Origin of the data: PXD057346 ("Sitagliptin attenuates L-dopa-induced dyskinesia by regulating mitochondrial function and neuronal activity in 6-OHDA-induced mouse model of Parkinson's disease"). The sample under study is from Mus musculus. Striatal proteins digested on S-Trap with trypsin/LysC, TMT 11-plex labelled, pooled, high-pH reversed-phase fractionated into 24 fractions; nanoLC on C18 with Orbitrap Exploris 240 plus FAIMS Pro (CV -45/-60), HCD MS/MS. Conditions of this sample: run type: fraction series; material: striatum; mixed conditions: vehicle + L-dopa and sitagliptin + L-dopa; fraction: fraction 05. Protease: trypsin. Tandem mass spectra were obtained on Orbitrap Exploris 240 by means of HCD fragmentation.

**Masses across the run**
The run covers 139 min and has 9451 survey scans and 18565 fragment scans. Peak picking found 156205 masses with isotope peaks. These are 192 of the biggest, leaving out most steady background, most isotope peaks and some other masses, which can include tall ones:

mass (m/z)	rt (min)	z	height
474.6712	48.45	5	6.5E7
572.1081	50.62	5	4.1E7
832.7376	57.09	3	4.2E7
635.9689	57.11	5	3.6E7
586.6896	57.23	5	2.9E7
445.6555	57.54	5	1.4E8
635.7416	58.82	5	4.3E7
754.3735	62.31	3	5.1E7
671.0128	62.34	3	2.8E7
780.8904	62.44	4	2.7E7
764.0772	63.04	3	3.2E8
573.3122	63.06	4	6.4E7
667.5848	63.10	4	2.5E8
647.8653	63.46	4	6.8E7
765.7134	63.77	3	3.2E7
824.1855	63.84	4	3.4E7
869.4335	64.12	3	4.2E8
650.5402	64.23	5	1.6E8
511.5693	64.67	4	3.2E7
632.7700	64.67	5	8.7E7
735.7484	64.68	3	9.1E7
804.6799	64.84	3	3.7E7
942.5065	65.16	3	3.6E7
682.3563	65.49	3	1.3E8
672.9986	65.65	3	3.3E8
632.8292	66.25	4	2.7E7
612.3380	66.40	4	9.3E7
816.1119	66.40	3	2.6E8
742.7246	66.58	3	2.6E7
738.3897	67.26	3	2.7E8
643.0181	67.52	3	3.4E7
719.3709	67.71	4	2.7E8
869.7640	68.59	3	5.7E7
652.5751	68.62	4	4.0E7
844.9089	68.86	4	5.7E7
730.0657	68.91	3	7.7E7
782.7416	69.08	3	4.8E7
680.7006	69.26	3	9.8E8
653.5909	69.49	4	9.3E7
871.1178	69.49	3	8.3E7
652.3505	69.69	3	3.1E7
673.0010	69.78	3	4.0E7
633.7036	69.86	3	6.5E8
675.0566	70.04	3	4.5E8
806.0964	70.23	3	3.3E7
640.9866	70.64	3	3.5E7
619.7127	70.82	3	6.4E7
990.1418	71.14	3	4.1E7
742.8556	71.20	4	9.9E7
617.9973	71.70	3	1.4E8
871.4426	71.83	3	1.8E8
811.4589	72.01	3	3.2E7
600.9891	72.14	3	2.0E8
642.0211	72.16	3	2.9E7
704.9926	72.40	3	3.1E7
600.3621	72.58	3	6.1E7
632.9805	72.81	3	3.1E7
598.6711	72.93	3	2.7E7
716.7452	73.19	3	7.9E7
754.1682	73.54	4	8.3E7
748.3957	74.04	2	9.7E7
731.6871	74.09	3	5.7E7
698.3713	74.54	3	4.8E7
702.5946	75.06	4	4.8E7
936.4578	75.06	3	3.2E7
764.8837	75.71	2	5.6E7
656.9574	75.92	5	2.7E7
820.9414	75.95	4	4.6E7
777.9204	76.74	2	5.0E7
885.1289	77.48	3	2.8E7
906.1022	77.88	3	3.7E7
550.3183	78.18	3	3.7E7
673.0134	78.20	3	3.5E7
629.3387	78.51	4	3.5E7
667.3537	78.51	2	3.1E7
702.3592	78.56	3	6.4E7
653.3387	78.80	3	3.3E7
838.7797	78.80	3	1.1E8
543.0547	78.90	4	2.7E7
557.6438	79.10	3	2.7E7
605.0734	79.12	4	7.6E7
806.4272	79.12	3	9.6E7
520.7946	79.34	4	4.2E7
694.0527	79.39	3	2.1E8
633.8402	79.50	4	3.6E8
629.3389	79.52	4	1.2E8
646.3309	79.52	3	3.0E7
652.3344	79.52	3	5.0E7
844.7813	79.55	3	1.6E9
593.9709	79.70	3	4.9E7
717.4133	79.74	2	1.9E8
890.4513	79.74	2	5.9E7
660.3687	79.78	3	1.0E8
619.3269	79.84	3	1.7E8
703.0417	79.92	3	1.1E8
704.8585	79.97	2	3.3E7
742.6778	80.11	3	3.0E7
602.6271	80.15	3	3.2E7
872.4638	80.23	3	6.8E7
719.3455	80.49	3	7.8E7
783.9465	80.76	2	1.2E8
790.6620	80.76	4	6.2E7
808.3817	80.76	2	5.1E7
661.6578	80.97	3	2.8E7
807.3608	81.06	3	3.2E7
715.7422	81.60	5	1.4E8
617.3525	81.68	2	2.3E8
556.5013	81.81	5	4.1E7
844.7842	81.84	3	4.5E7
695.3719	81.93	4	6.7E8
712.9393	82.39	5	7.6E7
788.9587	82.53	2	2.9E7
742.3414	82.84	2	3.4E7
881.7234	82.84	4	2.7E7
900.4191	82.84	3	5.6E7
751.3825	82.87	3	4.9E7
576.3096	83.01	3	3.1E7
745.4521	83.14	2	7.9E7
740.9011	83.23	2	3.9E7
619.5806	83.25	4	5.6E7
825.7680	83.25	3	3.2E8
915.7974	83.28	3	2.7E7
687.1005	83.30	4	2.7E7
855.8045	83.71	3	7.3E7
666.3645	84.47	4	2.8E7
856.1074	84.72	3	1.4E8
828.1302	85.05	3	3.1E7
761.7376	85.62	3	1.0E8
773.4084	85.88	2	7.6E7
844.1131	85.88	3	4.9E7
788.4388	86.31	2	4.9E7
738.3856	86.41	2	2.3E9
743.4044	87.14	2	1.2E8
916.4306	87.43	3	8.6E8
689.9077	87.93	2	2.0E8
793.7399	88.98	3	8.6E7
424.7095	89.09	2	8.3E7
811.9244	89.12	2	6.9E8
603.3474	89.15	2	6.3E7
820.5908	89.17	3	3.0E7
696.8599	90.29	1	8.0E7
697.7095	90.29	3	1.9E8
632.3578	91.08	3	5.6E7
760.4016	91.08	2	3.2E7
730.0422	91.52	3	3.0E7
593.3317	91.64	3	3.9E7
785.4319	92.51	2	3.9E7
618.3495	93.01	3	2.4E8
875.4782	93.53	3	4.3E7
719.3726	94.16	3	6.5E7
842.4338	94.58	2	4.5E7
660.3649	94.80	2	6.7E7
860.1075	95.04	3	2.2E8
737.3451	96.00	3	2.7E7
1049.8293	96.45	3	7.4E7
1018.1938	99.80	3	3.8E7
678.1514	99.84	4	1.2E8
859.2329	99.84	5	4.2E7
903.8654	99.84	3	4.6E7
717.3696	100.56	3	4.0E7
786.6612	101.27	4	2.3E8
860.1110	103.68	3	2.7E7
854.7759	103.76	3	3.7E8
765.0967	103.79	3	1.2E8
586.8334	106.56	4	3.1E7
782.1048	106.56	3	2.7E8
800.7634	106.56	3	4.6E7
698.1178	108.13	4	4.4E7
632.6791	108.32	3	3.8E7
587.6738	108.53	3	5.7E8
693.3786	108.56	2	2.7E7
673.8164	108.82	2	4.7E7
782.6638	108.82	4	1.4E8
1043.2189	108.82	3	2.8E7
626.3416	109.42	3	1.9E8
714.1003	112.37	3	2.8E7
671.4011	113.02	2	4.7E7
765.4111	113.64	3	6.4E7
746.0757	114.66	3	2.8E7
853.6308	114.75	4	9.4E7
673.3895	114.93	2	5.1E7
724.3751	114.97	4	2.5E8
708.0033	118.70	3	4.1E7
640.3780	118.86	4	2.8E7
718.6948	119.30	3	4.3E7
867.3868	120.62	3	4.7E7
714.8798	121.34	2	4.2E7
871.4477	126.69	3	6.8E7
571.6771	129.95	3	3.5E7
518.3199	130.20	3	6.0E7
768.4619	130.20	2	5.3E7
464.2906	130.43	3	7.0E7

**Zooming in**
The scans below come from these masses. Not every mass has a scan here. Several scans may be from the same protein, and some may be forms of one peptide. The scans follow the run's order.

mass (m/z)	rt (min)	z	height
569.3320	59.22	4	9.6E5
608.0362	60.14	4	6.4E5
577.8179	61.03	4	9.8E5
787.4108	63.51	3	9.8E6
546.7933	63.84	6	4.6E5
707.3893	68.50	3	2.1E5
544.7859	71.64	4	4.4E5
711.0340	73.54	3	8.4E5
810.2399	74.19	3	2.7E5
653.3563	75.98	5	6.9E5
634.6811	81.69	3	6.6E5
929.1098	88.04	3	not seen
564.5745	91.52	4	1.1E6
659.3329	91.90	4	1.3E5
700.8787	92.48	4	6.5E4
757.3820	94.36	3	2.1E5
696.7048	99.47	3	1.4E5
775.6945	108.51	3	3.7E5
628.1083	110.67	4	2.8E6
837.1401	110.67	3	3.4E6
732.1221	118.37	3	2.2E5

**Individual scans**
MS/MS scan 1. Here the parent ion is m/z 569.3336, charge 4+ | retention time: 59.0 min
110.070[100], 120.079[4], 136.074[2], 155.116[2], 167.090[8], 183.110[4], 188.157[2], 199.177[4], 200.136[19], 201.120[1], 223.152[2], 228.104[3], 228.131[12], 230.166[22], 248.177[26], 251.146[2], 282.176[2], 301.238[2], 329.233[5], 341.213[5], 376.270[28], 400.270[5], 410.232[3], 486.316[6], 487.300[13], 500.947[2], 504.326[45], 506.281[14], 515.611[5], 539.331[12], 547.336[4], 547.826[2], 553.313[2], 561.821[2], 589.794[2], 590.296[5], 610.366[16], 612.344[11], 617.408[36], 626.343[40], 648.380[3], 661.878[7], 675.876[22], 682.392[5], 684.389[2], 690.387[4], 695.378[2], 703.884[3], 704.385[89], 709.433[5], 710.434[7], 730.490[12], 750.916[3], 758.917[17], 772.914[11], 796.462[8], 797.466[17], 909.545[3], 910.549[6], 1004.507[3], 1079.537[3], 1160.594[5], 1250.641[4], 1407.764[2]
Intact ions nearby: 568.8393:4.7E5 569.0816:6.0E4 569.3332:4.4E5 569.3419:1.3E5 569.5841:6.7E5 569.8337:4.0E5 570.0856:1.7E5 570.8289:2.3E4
Fragment matches:
- 376.270: y1
- 400.270: b2
- 1407.764: b11
- 704.385: b11++
- 695.378: b11-H2O++
- 282.176: int. PLA
- 110.070: imm. H
- 230.166: intact tag
Peptide: [TMT6plex]-LGLSHM[Oxidation]PLAEIGLHALK[TMT6plex] - uncertain, 45%; alternatively anything else - uncertain, 55%
Protein: DNA-dependent protein kinase catalytic subunit (Prkdc, P97313), if the peptide is right

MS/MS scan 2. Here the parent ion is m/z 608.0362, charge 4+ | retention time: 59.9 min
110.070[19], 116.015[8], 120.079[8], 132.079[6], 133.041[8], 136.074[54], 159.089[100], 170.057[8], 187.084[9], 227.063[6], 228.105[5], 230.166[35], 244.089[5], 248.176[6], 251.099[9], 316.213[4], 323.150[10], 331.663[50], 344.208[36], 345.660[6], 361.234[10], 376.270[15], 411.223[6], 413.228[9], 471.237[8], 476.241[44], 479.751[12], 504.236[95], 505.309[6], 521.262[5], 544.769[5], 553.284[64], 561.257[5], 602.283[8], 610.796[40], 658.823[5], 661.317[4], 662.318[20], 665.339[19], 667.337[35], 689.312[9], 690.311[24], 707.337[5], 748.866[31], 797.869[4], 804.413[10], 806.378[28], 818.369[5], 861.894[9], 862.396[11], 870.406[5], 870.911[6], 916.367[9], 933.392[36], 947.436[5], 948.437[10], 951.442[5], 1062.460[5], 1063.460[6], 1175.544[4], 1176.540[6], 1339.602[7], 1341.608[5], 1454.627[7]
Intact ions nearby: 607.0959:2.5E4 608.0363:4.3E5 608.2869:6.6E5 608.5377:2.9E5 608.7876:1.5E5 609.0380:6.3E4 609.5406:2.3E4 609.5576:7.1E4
Fragment matches:
- 376.270: y1
- 505.309: y2
- 665.339: y3
- 411.223: y4++
- 479.751: y5++
- 553.284: y6++
- 610.796: y7++
- 667.337: y8++
- 748.866: y9++
- 806.378: y10++
- 870.406: y11++
- 344.208: b1
- 504.236: b2
- 690.311: b3
- 818.369: b4
- 933.392: b5
- 804.413: y4-NH3
- 471.237: y5-NH3++
- 544.769: y6-NH3++
- 602.283: y7-NH3++
- 658.823: y8-NH3++
- 797.869: y10-NH3++
- 861.894: y11-NH3++
- 916.367: b5-NH3
- 316.213: a1
- 476.241: a2
- 662.318: a3
- 244.089: int. QN[Deamidated]
- 110.070: imm. H
- 120.079: imm. F
- 133.041: imm. C(cam)
- 136.074: imm. Y
- 159.089: imm. W
- 230.166: intact tag
- 862.396: y11-NH3++ isotope
- 870.911: y11++ isotope
Peptide: [TMT6plex]-NC[Carbamidomethyl]WQN[Deamidated]YLDFHRC[Carbamidomethyl]EK[TMT6plex] - secure, 99%
Protein: Cytochrome c oxidase subunit 6B1 (Cox6b1, P56391)

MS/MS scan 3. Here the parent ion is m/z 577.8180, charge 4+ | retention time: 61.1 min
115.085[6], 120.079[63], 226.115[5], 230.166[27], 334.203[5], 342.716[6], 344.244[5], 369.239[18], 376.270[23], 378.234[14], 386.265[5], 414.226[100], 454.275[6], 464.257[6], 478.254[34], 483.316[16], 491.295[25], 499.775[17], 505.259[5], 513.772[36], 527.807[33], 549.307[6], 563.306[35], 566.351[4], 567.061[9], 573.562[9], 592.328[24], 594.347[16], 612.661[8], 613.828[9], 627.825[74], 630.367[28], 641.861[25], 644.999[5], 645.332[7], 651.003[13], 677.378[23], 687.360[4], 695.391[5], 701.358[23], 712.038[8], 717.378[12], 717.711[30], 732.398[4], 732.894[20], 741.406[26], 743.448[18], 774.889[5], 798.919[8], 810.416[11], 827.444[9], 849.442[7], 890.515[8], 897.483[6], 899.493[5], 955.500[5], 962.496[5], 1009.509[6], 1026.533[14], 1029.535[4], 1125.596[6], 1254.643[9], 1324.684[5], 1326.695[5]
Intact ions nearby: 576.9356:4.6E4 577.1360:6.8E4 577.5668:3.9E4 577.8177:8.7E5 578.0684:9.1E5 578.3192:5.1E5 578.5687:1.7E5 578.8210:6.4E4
Fragment matches:
- 376.270: y1
- 491.295: y2
- 454.275: y5++
- 527.807: y6++
- 592.328: y7++
- 641.861: y8++
- 677.378: y9++
- 741.406: y10++
- 798.919: y11++
- 849.442: y12++
- 386.265: b1
- 483.316: b2
- 827.444: b5
- 414.226: b5++
- 955.500: b6
- 478.254: b6++
- 1026.533: b7
- 513.772: b7++
- 1125.596: b8
- 563.306: b8++
- 1254.643: b9
- 627.825: b9++
- 701.358: b10++
- 774.889: b11++
- 644.999: b14+++
- 630.367: y3-NH3
- 743.448: y4-NH3
- 890.515: y5-NH3
- 732.398: y10-H2O++
- 732.894: y10-NH3++
- 594.347: b3-NH3
- 695.391: b4-NH3
- 810.416: b5-NH3
- 1009.509: b7-NH3
- 505.259: b7-NH3++
- 573.562: precursor-NH3++++
- 226.115: int. PQ
- 120.079: imm. F
- 230.166: intact tag
- 645.332: b14+++ isotope
Peptide: [TMT6plex]-RPQTDQAVEFFIRDK[TMT6plex] - secure, 99%
Protein: Stromal membrane-associated protein 1 (Smap1, Q91VZ6)

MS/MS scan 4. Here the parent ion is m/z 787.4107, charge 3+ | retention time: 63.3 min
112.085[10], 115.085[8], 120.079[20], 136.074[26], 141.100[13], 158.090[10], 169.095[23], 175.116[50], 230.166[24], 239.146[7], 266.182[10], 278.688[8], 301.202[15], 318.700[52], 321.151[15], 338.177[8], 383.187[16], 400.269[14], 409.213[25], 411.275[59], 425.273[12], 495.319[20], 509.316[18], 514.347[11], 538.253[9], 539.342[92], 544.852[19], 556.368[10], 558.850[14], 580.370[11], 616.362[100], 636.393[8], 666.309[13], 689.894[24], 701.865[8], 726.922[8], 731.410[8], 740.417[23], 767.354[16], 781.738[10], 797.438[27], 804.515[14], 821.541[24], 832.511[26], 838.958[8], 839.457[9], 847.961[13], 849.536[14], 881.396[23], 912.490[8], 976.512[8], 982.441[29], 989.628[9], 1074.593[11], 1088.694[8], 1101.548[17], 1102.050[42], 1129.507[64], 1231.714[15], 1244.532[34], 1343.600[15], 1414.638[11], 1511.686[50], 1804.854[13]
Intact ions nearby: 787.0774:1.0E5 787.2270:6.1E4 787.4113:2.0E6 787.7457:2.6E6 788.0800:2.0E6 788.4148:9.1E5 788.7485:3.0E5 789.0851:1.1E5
Fragment matches:
- 175.116: y1
- 338.177: y2
- 409.213: y3
- 538.253: y4
- 666.309: y5
- 767.354: y6
- 881.396: y7
- 982.441: y8
- 1129.507: y9
- 1244.532: y10
- 1343.600: y11
- 1414.638: y12
- 1511.686: y13
- 1804.854: y16
- 301.202: b1
- 400.269: b2
- 556.368: b3
- 278.688: b3++
- 849.536: b6
- 425.273: b6++
- 509.316: b8++
- 558.850: b9++
- 1231.714: b10
- 616.362: b10++
- 689.894: b11++
- 740.417: b12++
- 797.438: b13++
- 847.961: b14++
- 976.512: b16++
- 158.090: y1-NH3
- 321.151: y2-NH3
- 539.342: b3-NH3
- 636.393: b4-NH3
- 318.700: b4-NH3++
- 832.511: b6-NH3
- 731.410: b12-H2O++
- 838.958: b14-H2O++
- 821.541: a6
- 781.738: precursor-NH3+++
- 141.100: int. PA-CO
- 169.095: int. PA
- 383.187: int. PAVD
- 112.085: imm. R-NH3
- 120.079: imm. F
- 136.074: imm. Y
- 230.166: intact tag
- 839.457: b14-H2O++ isotope
Peptide: [TMT6plex]-AVRPPVPAVDFTNTQEAYR - secure, 99%
Protein: Proline dehydrogenase 1, mitochondrial (Prodh, Q9WU79)

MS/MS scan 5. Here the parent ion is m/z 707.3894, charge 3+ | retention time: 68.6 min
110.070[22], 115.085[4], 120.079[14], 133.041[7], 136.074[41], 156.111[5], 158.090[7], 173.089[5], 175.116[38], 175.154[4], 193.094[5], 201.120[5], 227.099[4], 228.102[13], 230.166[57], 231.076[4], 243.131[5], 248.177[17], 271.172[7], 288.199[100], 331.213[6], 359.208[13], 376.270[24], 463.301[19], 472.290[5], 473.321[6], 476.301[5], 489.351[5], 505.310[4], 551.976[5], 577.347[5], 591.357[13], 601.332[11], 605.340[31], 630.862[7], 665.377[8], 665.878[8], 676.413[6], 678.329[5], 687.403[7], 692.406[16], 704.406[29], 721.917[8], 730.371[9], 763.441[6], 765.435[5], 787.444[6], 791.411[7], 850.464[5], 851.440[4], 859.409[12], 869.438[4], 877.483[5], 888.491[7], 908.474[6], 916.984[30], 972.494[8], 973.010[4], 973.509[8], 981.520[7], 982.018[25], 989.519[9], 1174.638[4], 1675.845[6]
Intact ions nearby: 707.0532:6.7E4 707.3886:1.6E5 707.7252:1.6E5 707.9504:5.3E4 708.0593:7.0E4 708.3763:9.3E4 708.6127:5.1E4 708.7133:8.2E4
Fragment matches:
- 175.116: y1
- 288.199: y2
- 678.329: y6
- 791.411: y7
- 359.208: b1
- 472.290: b2
- 601.332: b3
- 730.371: b4
- 859.409: b5
- 972.494: b6
- 665.377: b7++
- 721.917: b8++
- 765.435: b9++
- 916.984: b12++
- 158.090: y1-NH3
- 271.172: y2-NH3
- 850.464: b11-H2O++
- 908.474: b12-NH3++
- 331.213: a1
- 230.166: intact tag
- 665.878: b7++ isotope
Peptide: [TMT6plex]-ELEEELK[TMT6plex]LSSTDLR - secure, 99%
Protein: SH2 domain-containing protein 3C (Sh2d3c, Q9QZS8)

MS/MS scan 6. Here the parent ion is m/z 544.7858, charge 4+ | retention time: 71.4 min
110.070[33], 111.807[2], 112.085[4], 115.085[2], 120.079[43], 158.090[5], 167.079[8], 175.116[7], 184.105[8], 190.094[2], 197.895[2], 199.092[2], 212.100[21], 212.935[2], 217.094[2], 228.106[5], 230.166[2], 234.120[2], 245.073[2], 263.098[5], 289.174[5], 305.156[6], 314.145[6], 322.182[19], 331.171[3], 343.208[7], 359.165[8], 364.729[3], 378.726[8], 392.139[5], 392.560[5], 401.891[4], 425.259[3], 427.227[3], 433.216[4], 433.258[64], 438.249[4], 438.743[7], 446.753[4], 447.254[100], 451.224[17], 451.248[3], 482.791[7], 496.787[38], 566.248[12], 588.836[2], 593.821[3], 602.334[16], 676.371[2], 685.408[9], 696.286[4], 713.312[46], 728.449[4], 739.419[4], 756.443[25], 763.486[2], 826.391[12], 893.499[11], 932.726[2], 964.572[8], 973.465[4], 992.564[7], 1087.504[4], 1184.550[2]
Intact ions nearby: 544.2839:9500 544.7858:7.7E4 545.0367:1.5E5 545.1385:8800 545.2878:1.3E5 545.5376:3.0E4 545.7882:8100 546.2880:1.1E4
Fragment matches:
- 175.116: y1
- 322.182: y2
- 451.224: y3
- 566.248: y4
- 713.312: y5
- 826.391: y6
- 973.465: y7
- 1087.504: y8
- 1184.550: y9
- 685.408: b4
- 343.208: b4++
- 756.443: b5
- 378.726: b5++
- 893.499: b6
- 447.254: b6++
- 992.564: b7
- 496.787: b7++
- 602.334: b9++
- 401.891: b9+++
- 158.090: y1-NH3
- 305.156: y2-NH3
- 433.216: y3-H2O
- 696.286: y5-NH3
- 739.419: b5-NH3
- 438.249: b6-H2O++
- 438.743: b6-NH3++
- 593.821: b9-NH3++
- 728.449: a5
- 964.572: a7
- 184.105: int. PN-CO
- 212.100: int. PN
- 245.073: int. DE
- 263.098: int. FD
- 359.165: int. PNF
- 392.139: int. FDE
- 110.070: imm. H
- 112.085: imm. R-NH3
- 120.079: imm. F
- 230.166: intact tag
Peptide: [TMT6plex]-RVAEAHVPNFIFDEFR - secure, 99%
Protein: WASH complex subunit 5 (Washc5, Q8C2E7)

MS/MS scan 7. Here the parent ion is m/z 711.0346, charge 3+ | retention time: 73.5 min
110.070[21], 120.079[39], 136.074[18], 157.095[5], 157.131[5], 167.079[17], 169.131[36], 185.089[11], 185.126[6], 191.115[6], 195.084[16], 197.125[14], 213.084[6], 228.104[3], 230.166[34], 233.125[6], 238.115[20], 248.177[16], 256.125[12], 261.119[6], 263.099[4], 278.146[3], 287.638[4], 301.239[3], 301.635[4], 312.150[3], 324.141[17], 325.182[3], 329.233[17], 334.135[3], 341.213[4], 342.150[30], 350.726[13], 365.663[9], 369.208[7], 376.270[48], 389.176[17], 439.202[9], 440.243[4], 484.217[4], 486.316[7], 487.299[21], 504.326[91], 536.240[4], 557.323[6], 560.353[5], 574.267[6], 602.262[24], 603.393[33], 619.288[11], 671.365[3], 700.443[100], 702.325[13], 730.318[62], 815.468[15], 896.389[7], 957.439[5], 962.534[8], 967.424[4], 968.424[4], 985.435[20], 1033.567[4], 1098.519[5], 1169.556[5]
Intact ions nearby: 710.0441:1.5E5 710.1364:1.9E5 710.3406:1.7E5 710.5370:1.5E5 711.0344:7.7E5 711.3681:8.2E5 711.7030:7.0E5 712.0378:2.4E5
Fragment matches:
- 376.270: y1
- 504.326: y2
- 603.393: y3
- 700.443: y4
- 350.726: y4++
- 815.468: y5
- 962.534: y6
- 1033.567: y7
- 195.084: b2
- 342.150: b3
- 439.202: b4
- 602.262: b5
- 301.635: b5++
- 730.318: b6
- 365.663: b6++
- 985.435: b9
- 1098.519: b10
- 1169.556: b11
- 486.316: y2-H2O
- 487.299: y2-NH3
- 324.141: b3-H2O
- 896.389: b8-H2O
- 967.424: b9-H2O
- 484.217: b9-H2O++
- 574.267: a5
- 702.325: a6
- 957.439: a9
- 157.095: int. PS-CO
- 157.131: int. AL-CO
- 167.079: int. PS-H2O
- 169.131: int. PV-CO
- 185.089: int. PS
- 185.126: int. AL
- 197.125: int. PV
- 213.084: int. DP
- 233.125: int. PY-CO
- 238.115: int. PSA-H2O
- 256.125: int. PSA
- 261.119: int. PY
- 263.099: int. FD
- 312.150: int. DPV
- 325.182: int. PVQ
- 334.135: int. AFD
- 369.208: int. PSAL
- 389.176: int. PYQ
- 440.243: int. PSALA
- 536.240: int. FPYQ
- 110.070: imm. H
- 120.079: imm. F
- 136.074: imm. Y
- 230.166: intact tag
- 968.424: b9-H2O isotope
Peptide: HGFPYQPSALAFDPVQK[TMT6plex] - secure, 99%
Protein: Syntaxin-binding protein 5 (Stxbp5, Q8K400)

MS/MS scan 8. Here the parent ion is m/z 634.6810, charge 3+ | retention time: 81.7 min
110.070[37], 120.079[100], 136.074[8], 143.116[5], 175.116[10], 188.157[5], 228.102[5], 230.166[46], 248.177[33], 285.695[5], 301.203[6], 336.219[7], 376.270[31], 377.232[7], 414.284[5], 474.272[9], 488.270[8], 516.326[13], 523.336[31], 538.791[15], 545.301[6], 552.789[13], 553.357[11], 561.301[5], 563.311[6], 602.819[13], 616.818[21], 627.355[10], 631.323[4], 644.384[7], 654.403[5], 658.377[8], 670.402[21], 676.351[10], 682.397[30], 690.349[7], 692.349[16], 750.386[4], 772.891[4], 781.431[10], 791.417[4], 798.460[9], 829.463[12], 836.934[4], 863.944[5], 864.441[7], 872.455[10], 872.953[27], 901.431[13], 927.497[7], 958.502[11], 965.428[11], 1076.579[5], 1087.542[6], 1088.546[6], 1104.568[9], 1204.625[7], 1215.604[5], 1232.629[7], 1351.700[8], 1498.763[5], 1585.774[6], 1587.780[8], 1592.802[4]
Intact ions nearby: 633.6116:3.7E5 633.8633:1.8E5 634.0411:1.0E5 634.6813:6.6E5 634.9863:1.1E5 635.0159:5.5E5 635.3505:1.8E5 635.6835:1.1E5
Fragment matches:
- 376.270: y1
- 523.336: y2
- 670.402: y3
- 798.460: y4
- 927.497: y5
- 301.203: b1
- 414.284: b2
- 285.695: b3++
- 488.270: b6++
- 1104.568: b7
- 552.789: b7++
- 1232.629: b8
- 616.818: b8++
- 690.349: b9++
- 781.431: y4-NH3
- 553.357: b3-NH3
- 682.397: b4-NH3
- 829.463: b5-NH3
- 958.502: b6-NH3
- 1087.542: b7-NH3
- 1215.604: b8-NH3
- 1076.579: a7
- 120.079: imm. F
- 230.166: intact tag
- 1088.546: b7-NH3 isotope
Peptide: [TMT6plex]-ALREFEEQFFK[TMT6plex] - secure, 99%
Protein: Protein FAM13C (Fam13c, Q9DBR2)

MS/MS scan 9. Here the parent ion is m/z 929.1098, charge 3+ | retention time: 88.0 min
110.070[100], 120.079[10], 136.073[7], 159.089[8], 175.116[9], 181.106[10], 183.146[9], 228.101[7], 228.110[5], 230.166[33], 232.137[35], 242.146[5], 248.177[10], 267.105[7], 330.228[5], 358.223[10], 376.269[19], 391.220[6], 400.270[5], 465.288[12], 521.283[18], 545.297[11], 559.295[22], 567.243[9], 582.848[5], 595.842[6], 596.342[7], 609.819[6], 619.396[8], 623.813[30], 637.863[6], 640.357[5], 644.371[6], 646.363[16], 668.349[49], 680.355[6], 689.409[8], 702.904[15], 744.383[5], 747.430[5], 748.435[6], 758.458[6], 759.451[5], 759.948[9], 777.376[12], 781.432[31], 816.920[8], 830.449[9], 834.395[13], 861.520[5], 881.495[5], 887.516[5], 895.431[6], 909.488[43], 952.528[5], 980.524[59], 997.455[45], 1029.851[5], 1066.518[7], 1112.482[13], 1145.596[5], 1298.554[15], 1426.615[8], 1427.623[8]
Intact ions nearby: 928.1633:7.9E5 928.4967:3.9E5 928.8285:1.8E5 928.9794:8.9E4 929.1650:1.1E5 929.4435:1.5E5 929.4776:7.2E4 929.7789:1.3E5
Fragment matches:
- 175.116: y1
- 232.137: y2
- 567.243: y5
- 777.376: y7
- 834.395: y8
- 997.455: y9
- 1112.482: y10
- 1298.554: y11
- 1426.615: y12
- 358.223: b1
- 521.283: b2
- 668.349: b3
- 781.432: b4
- 909.488: b5
- 980.524: b6
- 559.295: b7++
- 623.813: b8++
- 680.355: b9++
- 744.383: b10++
- 330.228: a1
- 640.357: a3
- 881.495: a5
- 952.528: a6
- 242.146: int. IQ
- 267.105: int. HE
- 110.070: imm. H
- 120.079: imm. F
- 136.073: imm. Y
- 159.089: imm. W
- 230.166: intact tag
- 1427.623: y12 isotope
Peptide: [TMT6plex]-QYFIQAHEIQWDYGPIGYDGR - secure, 99%
Protein: Hephaestin (Heph, Q9Z0Z4)

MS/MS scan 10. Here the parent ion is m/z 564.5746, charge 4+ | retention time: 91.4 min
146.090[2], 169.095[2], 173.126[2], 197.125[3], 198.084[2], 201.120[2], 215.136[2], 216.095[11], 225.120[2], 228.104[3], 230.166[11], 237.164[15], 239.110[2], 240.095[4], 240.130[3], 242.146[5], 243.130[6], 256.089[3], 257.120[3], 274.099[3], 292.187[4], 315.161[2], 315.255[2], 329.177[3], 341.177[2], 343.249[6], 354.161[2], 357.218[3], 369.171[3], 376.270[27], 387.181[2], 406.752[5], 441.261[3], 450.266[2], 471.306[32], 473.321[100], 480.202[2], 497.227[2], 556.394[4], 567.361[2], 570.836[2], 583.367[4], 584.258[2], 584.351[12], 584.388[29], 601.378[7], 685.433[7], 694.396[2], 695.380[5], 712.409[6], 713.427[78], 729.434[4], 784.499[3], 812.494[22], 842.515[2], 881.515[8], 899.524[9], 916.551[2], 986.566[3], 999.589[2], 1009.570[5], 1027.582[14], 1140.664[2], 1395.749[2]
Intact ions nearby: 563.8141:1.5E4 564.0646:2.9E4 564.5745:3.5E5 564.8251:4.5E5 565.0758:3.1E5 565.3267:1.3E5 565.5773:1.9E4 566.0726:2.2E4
Fragment matches:
- 376.270: y1
- 473.321: y2
- 237.164: y2++
- 601.378: y3
- 729.434: y4
- 842.515: y5
- 986.566: y7
- 343.249: b1
- 471.306: b2
- 584.388: b3
- 713.427: b4
- 812.494: b5
- 899.524: b6
- 1027.582: b7
- 1140.664: b8
- 583.367: y3-H2O
- 584.351: y3-NH3
- 712.409: y4-NH3
- 567.361: b3-NH3
- 881.515: b6-H2O
- 1009.570: b7-H2O
- 1395.749: b11-H2O
- 315.255: a1
- 556.394: a3
- 685.433: a4
- 784.499: a5
- 999.589: a7
- 173.126: int. SL-CO
- 198.084: int. SQ-H2O
- 201.120: int. SL
- 215.136: int. LE-CO
- 216.095: int. SQ
- 225.120: int. LE-H2O
- 242.146: int. QL
- 243.130: int. LE
- 256.089: int. EGS-H2O
- 257.120: int. QQ
- 274.099: int. EGS
- 315.161: int. VSQ
- 329.177: int. SQL
- 387.181: int. LEGS
- 230.166: intact tag
Peptide: [TMT6plex]-LQLEVSQLEGSLQQPK[TMT6plex] - secure, 99%
Protein: Nonsense-mediated mRNA decay factor SMG5 (Smg5, Q6ZPY2)

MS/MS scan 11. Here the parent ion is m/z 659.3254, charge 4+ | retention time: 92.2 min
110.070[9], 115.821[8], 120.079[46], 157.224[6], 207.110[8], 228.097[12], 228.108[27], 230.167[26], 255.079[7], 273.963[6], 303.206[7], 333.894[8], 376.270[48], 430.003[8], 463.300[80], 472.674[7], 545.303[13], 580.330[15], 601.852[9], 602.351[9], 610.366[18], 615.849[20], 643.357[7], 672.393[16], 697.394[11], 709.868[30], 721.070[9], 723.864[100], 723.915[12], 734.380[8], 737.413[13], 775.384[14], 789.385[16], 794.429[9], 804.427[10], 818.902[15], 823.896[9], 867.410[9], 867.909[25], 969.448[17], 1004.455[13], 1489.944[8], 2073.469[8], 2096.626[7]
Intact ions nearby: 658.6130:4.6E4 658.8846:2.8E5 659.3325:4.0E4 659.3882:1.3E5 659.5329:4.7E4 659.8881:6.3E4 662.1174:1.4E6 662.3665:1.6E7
Fragment matches:
- 376.270: y1
- 463.300: y2
- 610.366: y3
- 697.394: y4
- 545.303: b3
- 723.864: b11++
- 789.385: b12++
- 969.448: b16++
- 823.896: b13-H2O++
- 867.410: b14-H2O++
- 867.909: b14-NH3++
- 1004.455: b17-NH3++
- 120.079: imm. F
- 230.167: intact tag
Peptide: [TMT6plex]-LSDLEERTAAMMSSADSFSK[TMT6plex] - probable, 90%
Protein: Syntaxin-binding protein 5 (Stxbp5, Q8K400)

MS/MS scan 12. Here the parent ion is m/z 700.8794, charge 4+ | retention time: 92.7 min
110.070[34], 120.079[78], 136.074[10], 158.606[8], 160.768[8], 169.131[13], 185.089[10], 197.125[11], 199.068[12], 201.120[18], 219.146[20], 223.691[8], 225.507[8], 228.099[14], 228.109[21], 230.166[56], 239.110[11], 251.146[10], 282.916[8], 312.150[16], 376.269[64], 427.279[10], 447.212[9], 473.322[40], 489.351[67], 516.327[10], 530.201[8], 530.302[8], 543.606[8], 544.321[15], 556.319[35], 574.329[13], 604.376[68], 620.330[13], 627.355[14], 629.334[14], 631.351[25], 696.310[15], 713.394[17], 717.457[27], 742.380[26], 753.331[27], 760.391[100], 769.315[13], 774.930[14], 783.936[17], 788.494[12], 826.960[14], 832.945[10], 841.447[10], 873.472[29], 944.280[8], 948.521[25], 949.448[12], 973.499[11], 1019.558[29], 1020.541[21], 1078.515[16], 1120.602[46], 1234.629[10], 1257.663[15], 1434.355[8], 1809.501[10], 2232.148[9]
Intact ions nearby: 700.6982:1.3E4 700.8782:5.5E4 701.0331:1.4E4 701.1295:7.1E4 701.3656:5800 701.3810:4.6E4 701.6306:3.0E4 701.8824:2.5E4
Fragment matches:
- 376.269: y1
- 489.351: y2
- 604.376: y3
- 717.457: y4
- 788.494: y5
- 948.521: y6
- 1019.558: y7
- 1120.602: y8
- 1257.663: y9
- 629.334: y9++
- 783.936: y12++
- 841.447: y13++
- 574.329: b3
- 760.391: b5
- 873.472: b6
- 1020.541: b7
- 1234.629: b9
- 620.330: y9-H2O++
- 774.930: y12-H2O++
- 199.068: b2-H2O
- 556.319: b3-H2O
- 627.355: b4-H2O
- 742.380: b5-H2O
- 169.131: int. PV-CO
- 197.125: int. PV
- 239.110: int. HT
- 251.146: int. LH
- 312.150: int. VDP
- 516.327: int. SK[TMT6plex]A
- 544.321: int. K[TMT6plex]AD
- 631.351: int. SK[TMT6plex]AD
- 110.070: imm. H
- 120.079: imm. F
- 230.166: intact tag
Peptide: ESK[TMT6plex]ADIFVDPVLHTAC[Carbamidomethyl]ALDIK[TMT6plex] - secure, 99%
Protein: Golgi apparatus protein 1 (Glg1, Q61543)

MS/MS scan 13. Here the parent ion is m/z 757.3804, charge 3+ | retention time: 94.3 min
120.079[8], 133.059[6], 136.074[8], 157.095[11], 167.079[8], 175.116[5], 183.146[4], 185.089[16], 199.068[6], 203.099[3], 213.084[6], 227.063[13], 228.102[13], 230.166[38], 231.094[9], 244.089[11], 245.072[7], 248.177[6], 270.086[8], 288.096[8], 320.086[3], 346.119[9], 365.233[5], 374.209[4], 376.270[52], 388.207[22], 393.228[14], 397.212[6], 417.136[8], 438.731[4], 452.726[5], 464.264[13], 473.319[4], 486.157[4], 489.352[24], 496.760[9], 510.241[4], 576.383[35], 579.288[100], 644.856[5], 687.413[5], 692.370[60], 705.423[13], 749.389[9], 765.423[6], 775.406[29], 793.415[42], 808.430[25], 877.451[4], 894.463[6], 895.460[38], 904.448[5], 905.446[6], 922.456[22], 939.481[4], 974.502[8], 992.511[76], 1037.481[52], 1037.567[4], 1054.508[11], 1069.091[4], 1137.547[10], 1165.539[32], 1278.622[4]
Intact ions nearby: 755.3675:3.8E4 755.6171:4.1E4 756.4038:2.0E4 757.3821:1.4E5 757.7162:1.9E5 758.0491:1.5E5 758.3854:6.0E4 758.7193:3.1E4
Fragment matches: none made
Peptide: unidentified

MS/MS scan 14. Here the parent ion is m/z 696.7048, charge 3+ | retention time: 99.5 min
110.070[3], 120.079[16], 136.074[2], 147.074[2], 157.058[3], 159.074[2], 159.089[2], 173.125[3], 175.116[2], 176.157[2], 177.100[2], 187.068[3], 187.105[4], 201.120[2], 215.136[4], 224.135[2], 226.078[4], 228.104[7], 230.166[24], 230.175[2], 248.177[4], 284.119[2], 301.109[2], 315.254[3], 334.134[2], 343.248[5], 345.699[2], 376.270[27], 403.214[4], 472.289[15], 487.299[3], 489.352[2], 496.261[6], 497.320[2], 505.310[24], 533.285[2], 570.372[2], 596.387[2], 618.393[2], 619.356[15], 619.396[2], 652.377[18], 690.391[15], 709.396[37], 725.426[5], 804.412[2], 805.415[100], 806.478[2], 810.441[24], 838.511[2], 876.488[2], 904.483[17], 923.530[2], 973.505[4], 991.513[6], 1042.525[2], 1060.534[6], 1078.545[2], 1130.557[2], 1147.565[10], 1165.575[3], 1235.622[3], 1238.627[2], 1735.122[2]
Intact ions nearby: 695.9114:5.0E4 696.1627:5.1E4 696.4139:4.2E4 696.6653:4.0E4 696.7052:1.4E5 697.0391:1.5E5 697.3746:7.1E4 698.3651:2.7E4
Fragment matches:
- 376.270: y1
- 505.310: y2
- 652.377: y3
- 709.396: y4
- 810.441: y5
- 923.530: y6
- 343.248: b1
- 472.289: b2
- 619.356: b3
- 690.391: b4
- 805.415: b5
- 904.483: b6
- 991.513: b7
- 1078.545: b8
- 1165.575: b9
- 487.299: y2-H2O
- 973.505: b7-H2O
- 1060.534: b8-H2O
- 1147.565: b9-H2O
- 315.254: a1
- 876.488: a6
- 159.074: int. TG
- 173.125: int. SL-CO
- 187.068: int. AD
- 187.105: int. VS
- 201.120: int. SL
- 215.136: int. LT
- 334.134: int. FAD
- 120.079: imm. F
- 230.166: intact tag
Peptide: [TMT6plex]-IEFADVSSSLTGFEK[TMT6plex] - secure, 99%
Protein: FYVE, RhoGEF and PH domain-containing protein 6 (Fgd6, Q69ZL1)

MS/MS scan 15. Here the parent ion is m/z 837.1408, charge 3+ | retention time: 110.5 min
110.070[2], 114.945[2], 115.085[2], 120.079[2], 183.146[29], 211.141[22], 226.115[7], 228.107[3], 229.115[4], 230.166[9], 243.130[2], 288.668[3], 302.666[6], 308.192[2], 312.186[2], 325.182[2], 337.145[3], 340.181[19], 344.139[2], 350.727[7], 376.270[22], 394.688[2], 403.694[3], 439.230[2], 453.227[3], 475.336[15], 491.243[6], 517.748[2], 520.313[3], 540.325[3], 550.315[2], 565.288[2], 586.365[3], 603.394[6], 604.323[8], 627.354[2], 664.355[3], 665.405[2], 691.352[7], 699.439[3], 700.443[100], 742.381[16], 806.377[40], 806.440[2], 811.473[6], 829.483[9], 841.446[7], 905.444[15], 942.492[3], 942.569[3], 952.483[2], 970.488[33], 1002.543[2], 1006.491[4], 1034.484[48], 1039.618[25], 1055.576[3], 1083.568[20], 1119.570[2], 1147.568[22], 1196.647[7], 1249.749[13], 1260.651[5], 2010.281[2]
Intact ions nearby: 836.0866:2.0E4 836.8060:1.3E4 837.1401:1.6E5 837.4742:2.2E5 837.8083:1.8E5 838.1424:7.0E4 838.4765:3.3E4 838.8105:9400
Fragment matches:
- 376.270: y1
- 475.336: y2
- 603.394: y3
- 700.443: y4
- 350.727: y4++
- 829.483: y5
- 942.569: y6
- 1039.618: y7
- 520.313: y7++
- 1249.749: y9
- 491.243: b2
- 604.323: b3
- 691.352: b4
- 806.377: b5
- 905.444: b6
- 1034.484: b7
- 1147.568: b8
- 1260.651: b9
- 586.365: y3-NH3
- 811.473: y5-H2O
- 540.325: b3-CH4SO
- 627.354: b4-CH4SO
- 742.381: b5-CH4SO
- 841.446: b6-CH4SO
- 970.488: b7-CH4SO
- 1083.568: b8-CH4SO
- 1196.647: b9-CH4SO
- 1006.491: a7
- 1119.570: a8
- 183.146: int. IP-CO
- 211.141: int. IP
- 226.115: int. PQ
- 229.115: int. VE
- 243.130: int. EL
- 308.192: int. PLP
- 325.182: int. PQV
- 340.181: int. PLE
- 344.139: int. DVE
- 550.315: int. PLPLE
- 565.288: int. PLEPQ
- 664.355: int. PLEPQV
- 230.166: intact tag
Peptide: [TMT6plex]-M[Oxidation]NLSDVELIPLPLEPQVK[TMT6plex] - secure, 99%
Protein: Phosphatidylinositol 3-kinase catalytic subunit type 3 (Pik3c3, Q6PF93)

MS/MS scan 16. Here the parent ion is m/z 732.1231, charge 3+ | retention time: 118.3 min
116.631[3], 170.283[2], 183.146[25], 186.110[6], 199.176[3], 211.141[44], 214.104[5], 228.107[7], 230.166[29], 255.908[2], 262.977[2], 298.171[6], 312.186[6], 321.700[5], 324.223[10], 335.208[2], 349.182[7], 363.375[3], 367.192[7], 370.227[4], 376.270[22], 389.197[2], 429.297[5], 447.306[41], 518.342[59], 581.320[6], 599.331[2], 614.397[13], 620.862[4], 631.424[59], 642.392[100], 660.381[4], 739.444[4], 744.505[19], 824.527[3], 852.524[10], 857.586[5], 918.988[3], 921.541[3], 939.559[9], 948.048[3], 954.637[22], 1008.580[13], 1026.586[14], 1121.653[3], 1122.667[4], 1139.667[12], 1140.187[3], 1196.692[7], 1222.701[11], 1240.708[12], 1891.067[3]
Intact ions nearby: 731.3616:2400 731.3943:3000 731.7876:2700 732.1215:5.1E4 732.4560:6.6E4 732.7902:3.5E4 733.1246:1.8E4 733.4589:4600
Fragment matches:
- 376.270: y1
- 447.306: y2
- 518.342: y3
- 631.424: y4
- 744.505: y5
- 857.586: y6
- 429.297: y6++
- 954.637: y7
- 642.392: b3
- 321.700: b3++
- 739.444: b4
- 370.227: b4++
- 852.524: b5
- 939.559: b6
- 1026.586: b7
- 1139.667: b8
- 1240.708: b9
- 620.862: b9++
- 921.541: b6-H2O
- 1008.580: b7-H2O
- 1121.653: b8-H2O
- 1222.701: b9-H2O
- 660.381: b10-H2O++
- 614.397: a3
- 824.527: a5
- 183.146: int. PL-CO
- 211.141: int. PL
- 298.171: int. PLS
- 312.186: int. LTP
- 324.223: int. PLI
- 389.197: int. SSLT
- 599.331: int. PLSSLT
- 230.166: intact tag
Peptide: [TMT6plex]-LAK[Succinyl]PLSSLTPLILAAK[TMT6plex] - uncertain, 45%; alternatively [TMT6plex]-LAK[Succinyl]PLSSLTPLIIAAK[TMT6plex] - uncertain, 45%
Protein: Serine/threonine-protein kinase PAK 3 (Pak3, Q61036) (or a close relative)

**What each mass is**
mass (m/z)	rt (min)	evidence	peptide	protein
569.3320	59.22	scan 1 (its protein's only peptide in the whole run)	[TMT6plex]-LGLSHM[Oxidation]PLAEIGLHALK[TMT6plex] (only a guess)	Prkdc, if the peptide is right (rests on one peptide)
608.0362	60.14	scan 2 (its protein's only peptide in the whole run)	[TMT6plex]-NC[Carbamidomethyl]WQN[Deamidated]YLDFHRC[Carbamidomethyl]EK[TMT6plex]	Cox6b1 (rests on one peptide)
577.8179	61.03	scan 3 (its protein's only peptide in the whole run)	[TMT6plex]-RPQTDQAVEFFIRDK[TMT6plex]	Smap1 (rests on one peptide)
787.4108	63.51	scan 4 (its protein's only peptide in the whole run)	[TMT6plex]-AVRPPVPAVDFTNTQEAYR	Prodh (rests on one peptide)
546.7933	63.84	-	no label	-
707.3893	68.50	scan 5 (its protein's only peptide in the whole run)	[TMT6plex]-ELEEELK[TMT6plex]LSSTDLR	Sh2d3c (rests on one peptide)
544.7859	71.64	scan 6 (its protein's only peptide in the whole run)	[TMT6plex]-RVAEAHVPNFIFDEFR	Washc5 (rests on one peptide)
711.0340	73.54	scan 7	HGFPYQPSALAFDPVQK[TMT6plex]	Stxbp5
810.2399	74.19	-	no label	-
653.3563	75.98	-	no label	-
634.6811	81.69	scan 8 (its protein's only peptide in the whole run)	[TMT6plex]-ALREFEEQFFK[TMT6plex]	Fam13c (rests on one peptide)
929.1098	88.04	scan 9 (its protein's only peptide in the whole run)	[TMT6plex]-QYFIQAHEIQWDYGPIGYDGR	Heph (rests on one peptide)
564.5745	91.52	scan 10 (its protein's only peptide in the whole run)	[TMT6plex]-LQLEVSQLEGSLQQPK[TMT6plex]	Smg5 (rests on one peptide)
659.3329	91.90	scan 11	[TMT6plex]-LSDLEERTAAMMSSADSFSK[TMT6plex]	Stxbp5
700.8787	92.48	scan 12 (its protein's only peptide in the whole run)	ESK[TMT6plex]ADIFVDPVLHTAC[Carbamidomethyl]ALDIK[TMT6plex]	Glg1 (rests on one peptide)
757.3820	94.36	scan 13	no label	-
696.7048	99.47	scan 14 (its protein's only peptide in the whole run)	[TMT6plex]-IEFADVSSSLTGFEK[TMT6plex]	Fgd6 (rests on one peptide)
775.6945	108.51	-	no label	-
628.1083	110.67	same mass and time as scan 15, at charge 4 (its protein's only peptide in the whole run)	[TMT6plex]-M[Oxidation]NLSDVELIPLPLEPQVK[TMT6plex]	Pik3c3 (rests on one peptide)
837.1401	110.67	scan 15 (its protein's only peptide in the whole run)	[TMT6plex]-M[Oxidation]NLSDVELIPLPLEPQVK[TMT6plex]	Pik3c3 (rests on one peptide)
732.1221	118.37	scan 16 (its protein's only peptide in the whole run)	[TMT6plex]-LAK[Succinyl]PLSSLTPLILAAK[TMT6plex] (I or L uncertain)	Pak3 (or a close relative) (rests on one peptide)

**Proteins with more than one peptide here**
- Scans 7 and 11: 2 peptides of Syntaxin-binding protein 5 (Stxbp5, Q8K400). These scans cover residues 55-71 and 1116-1135 of its 1152 residues.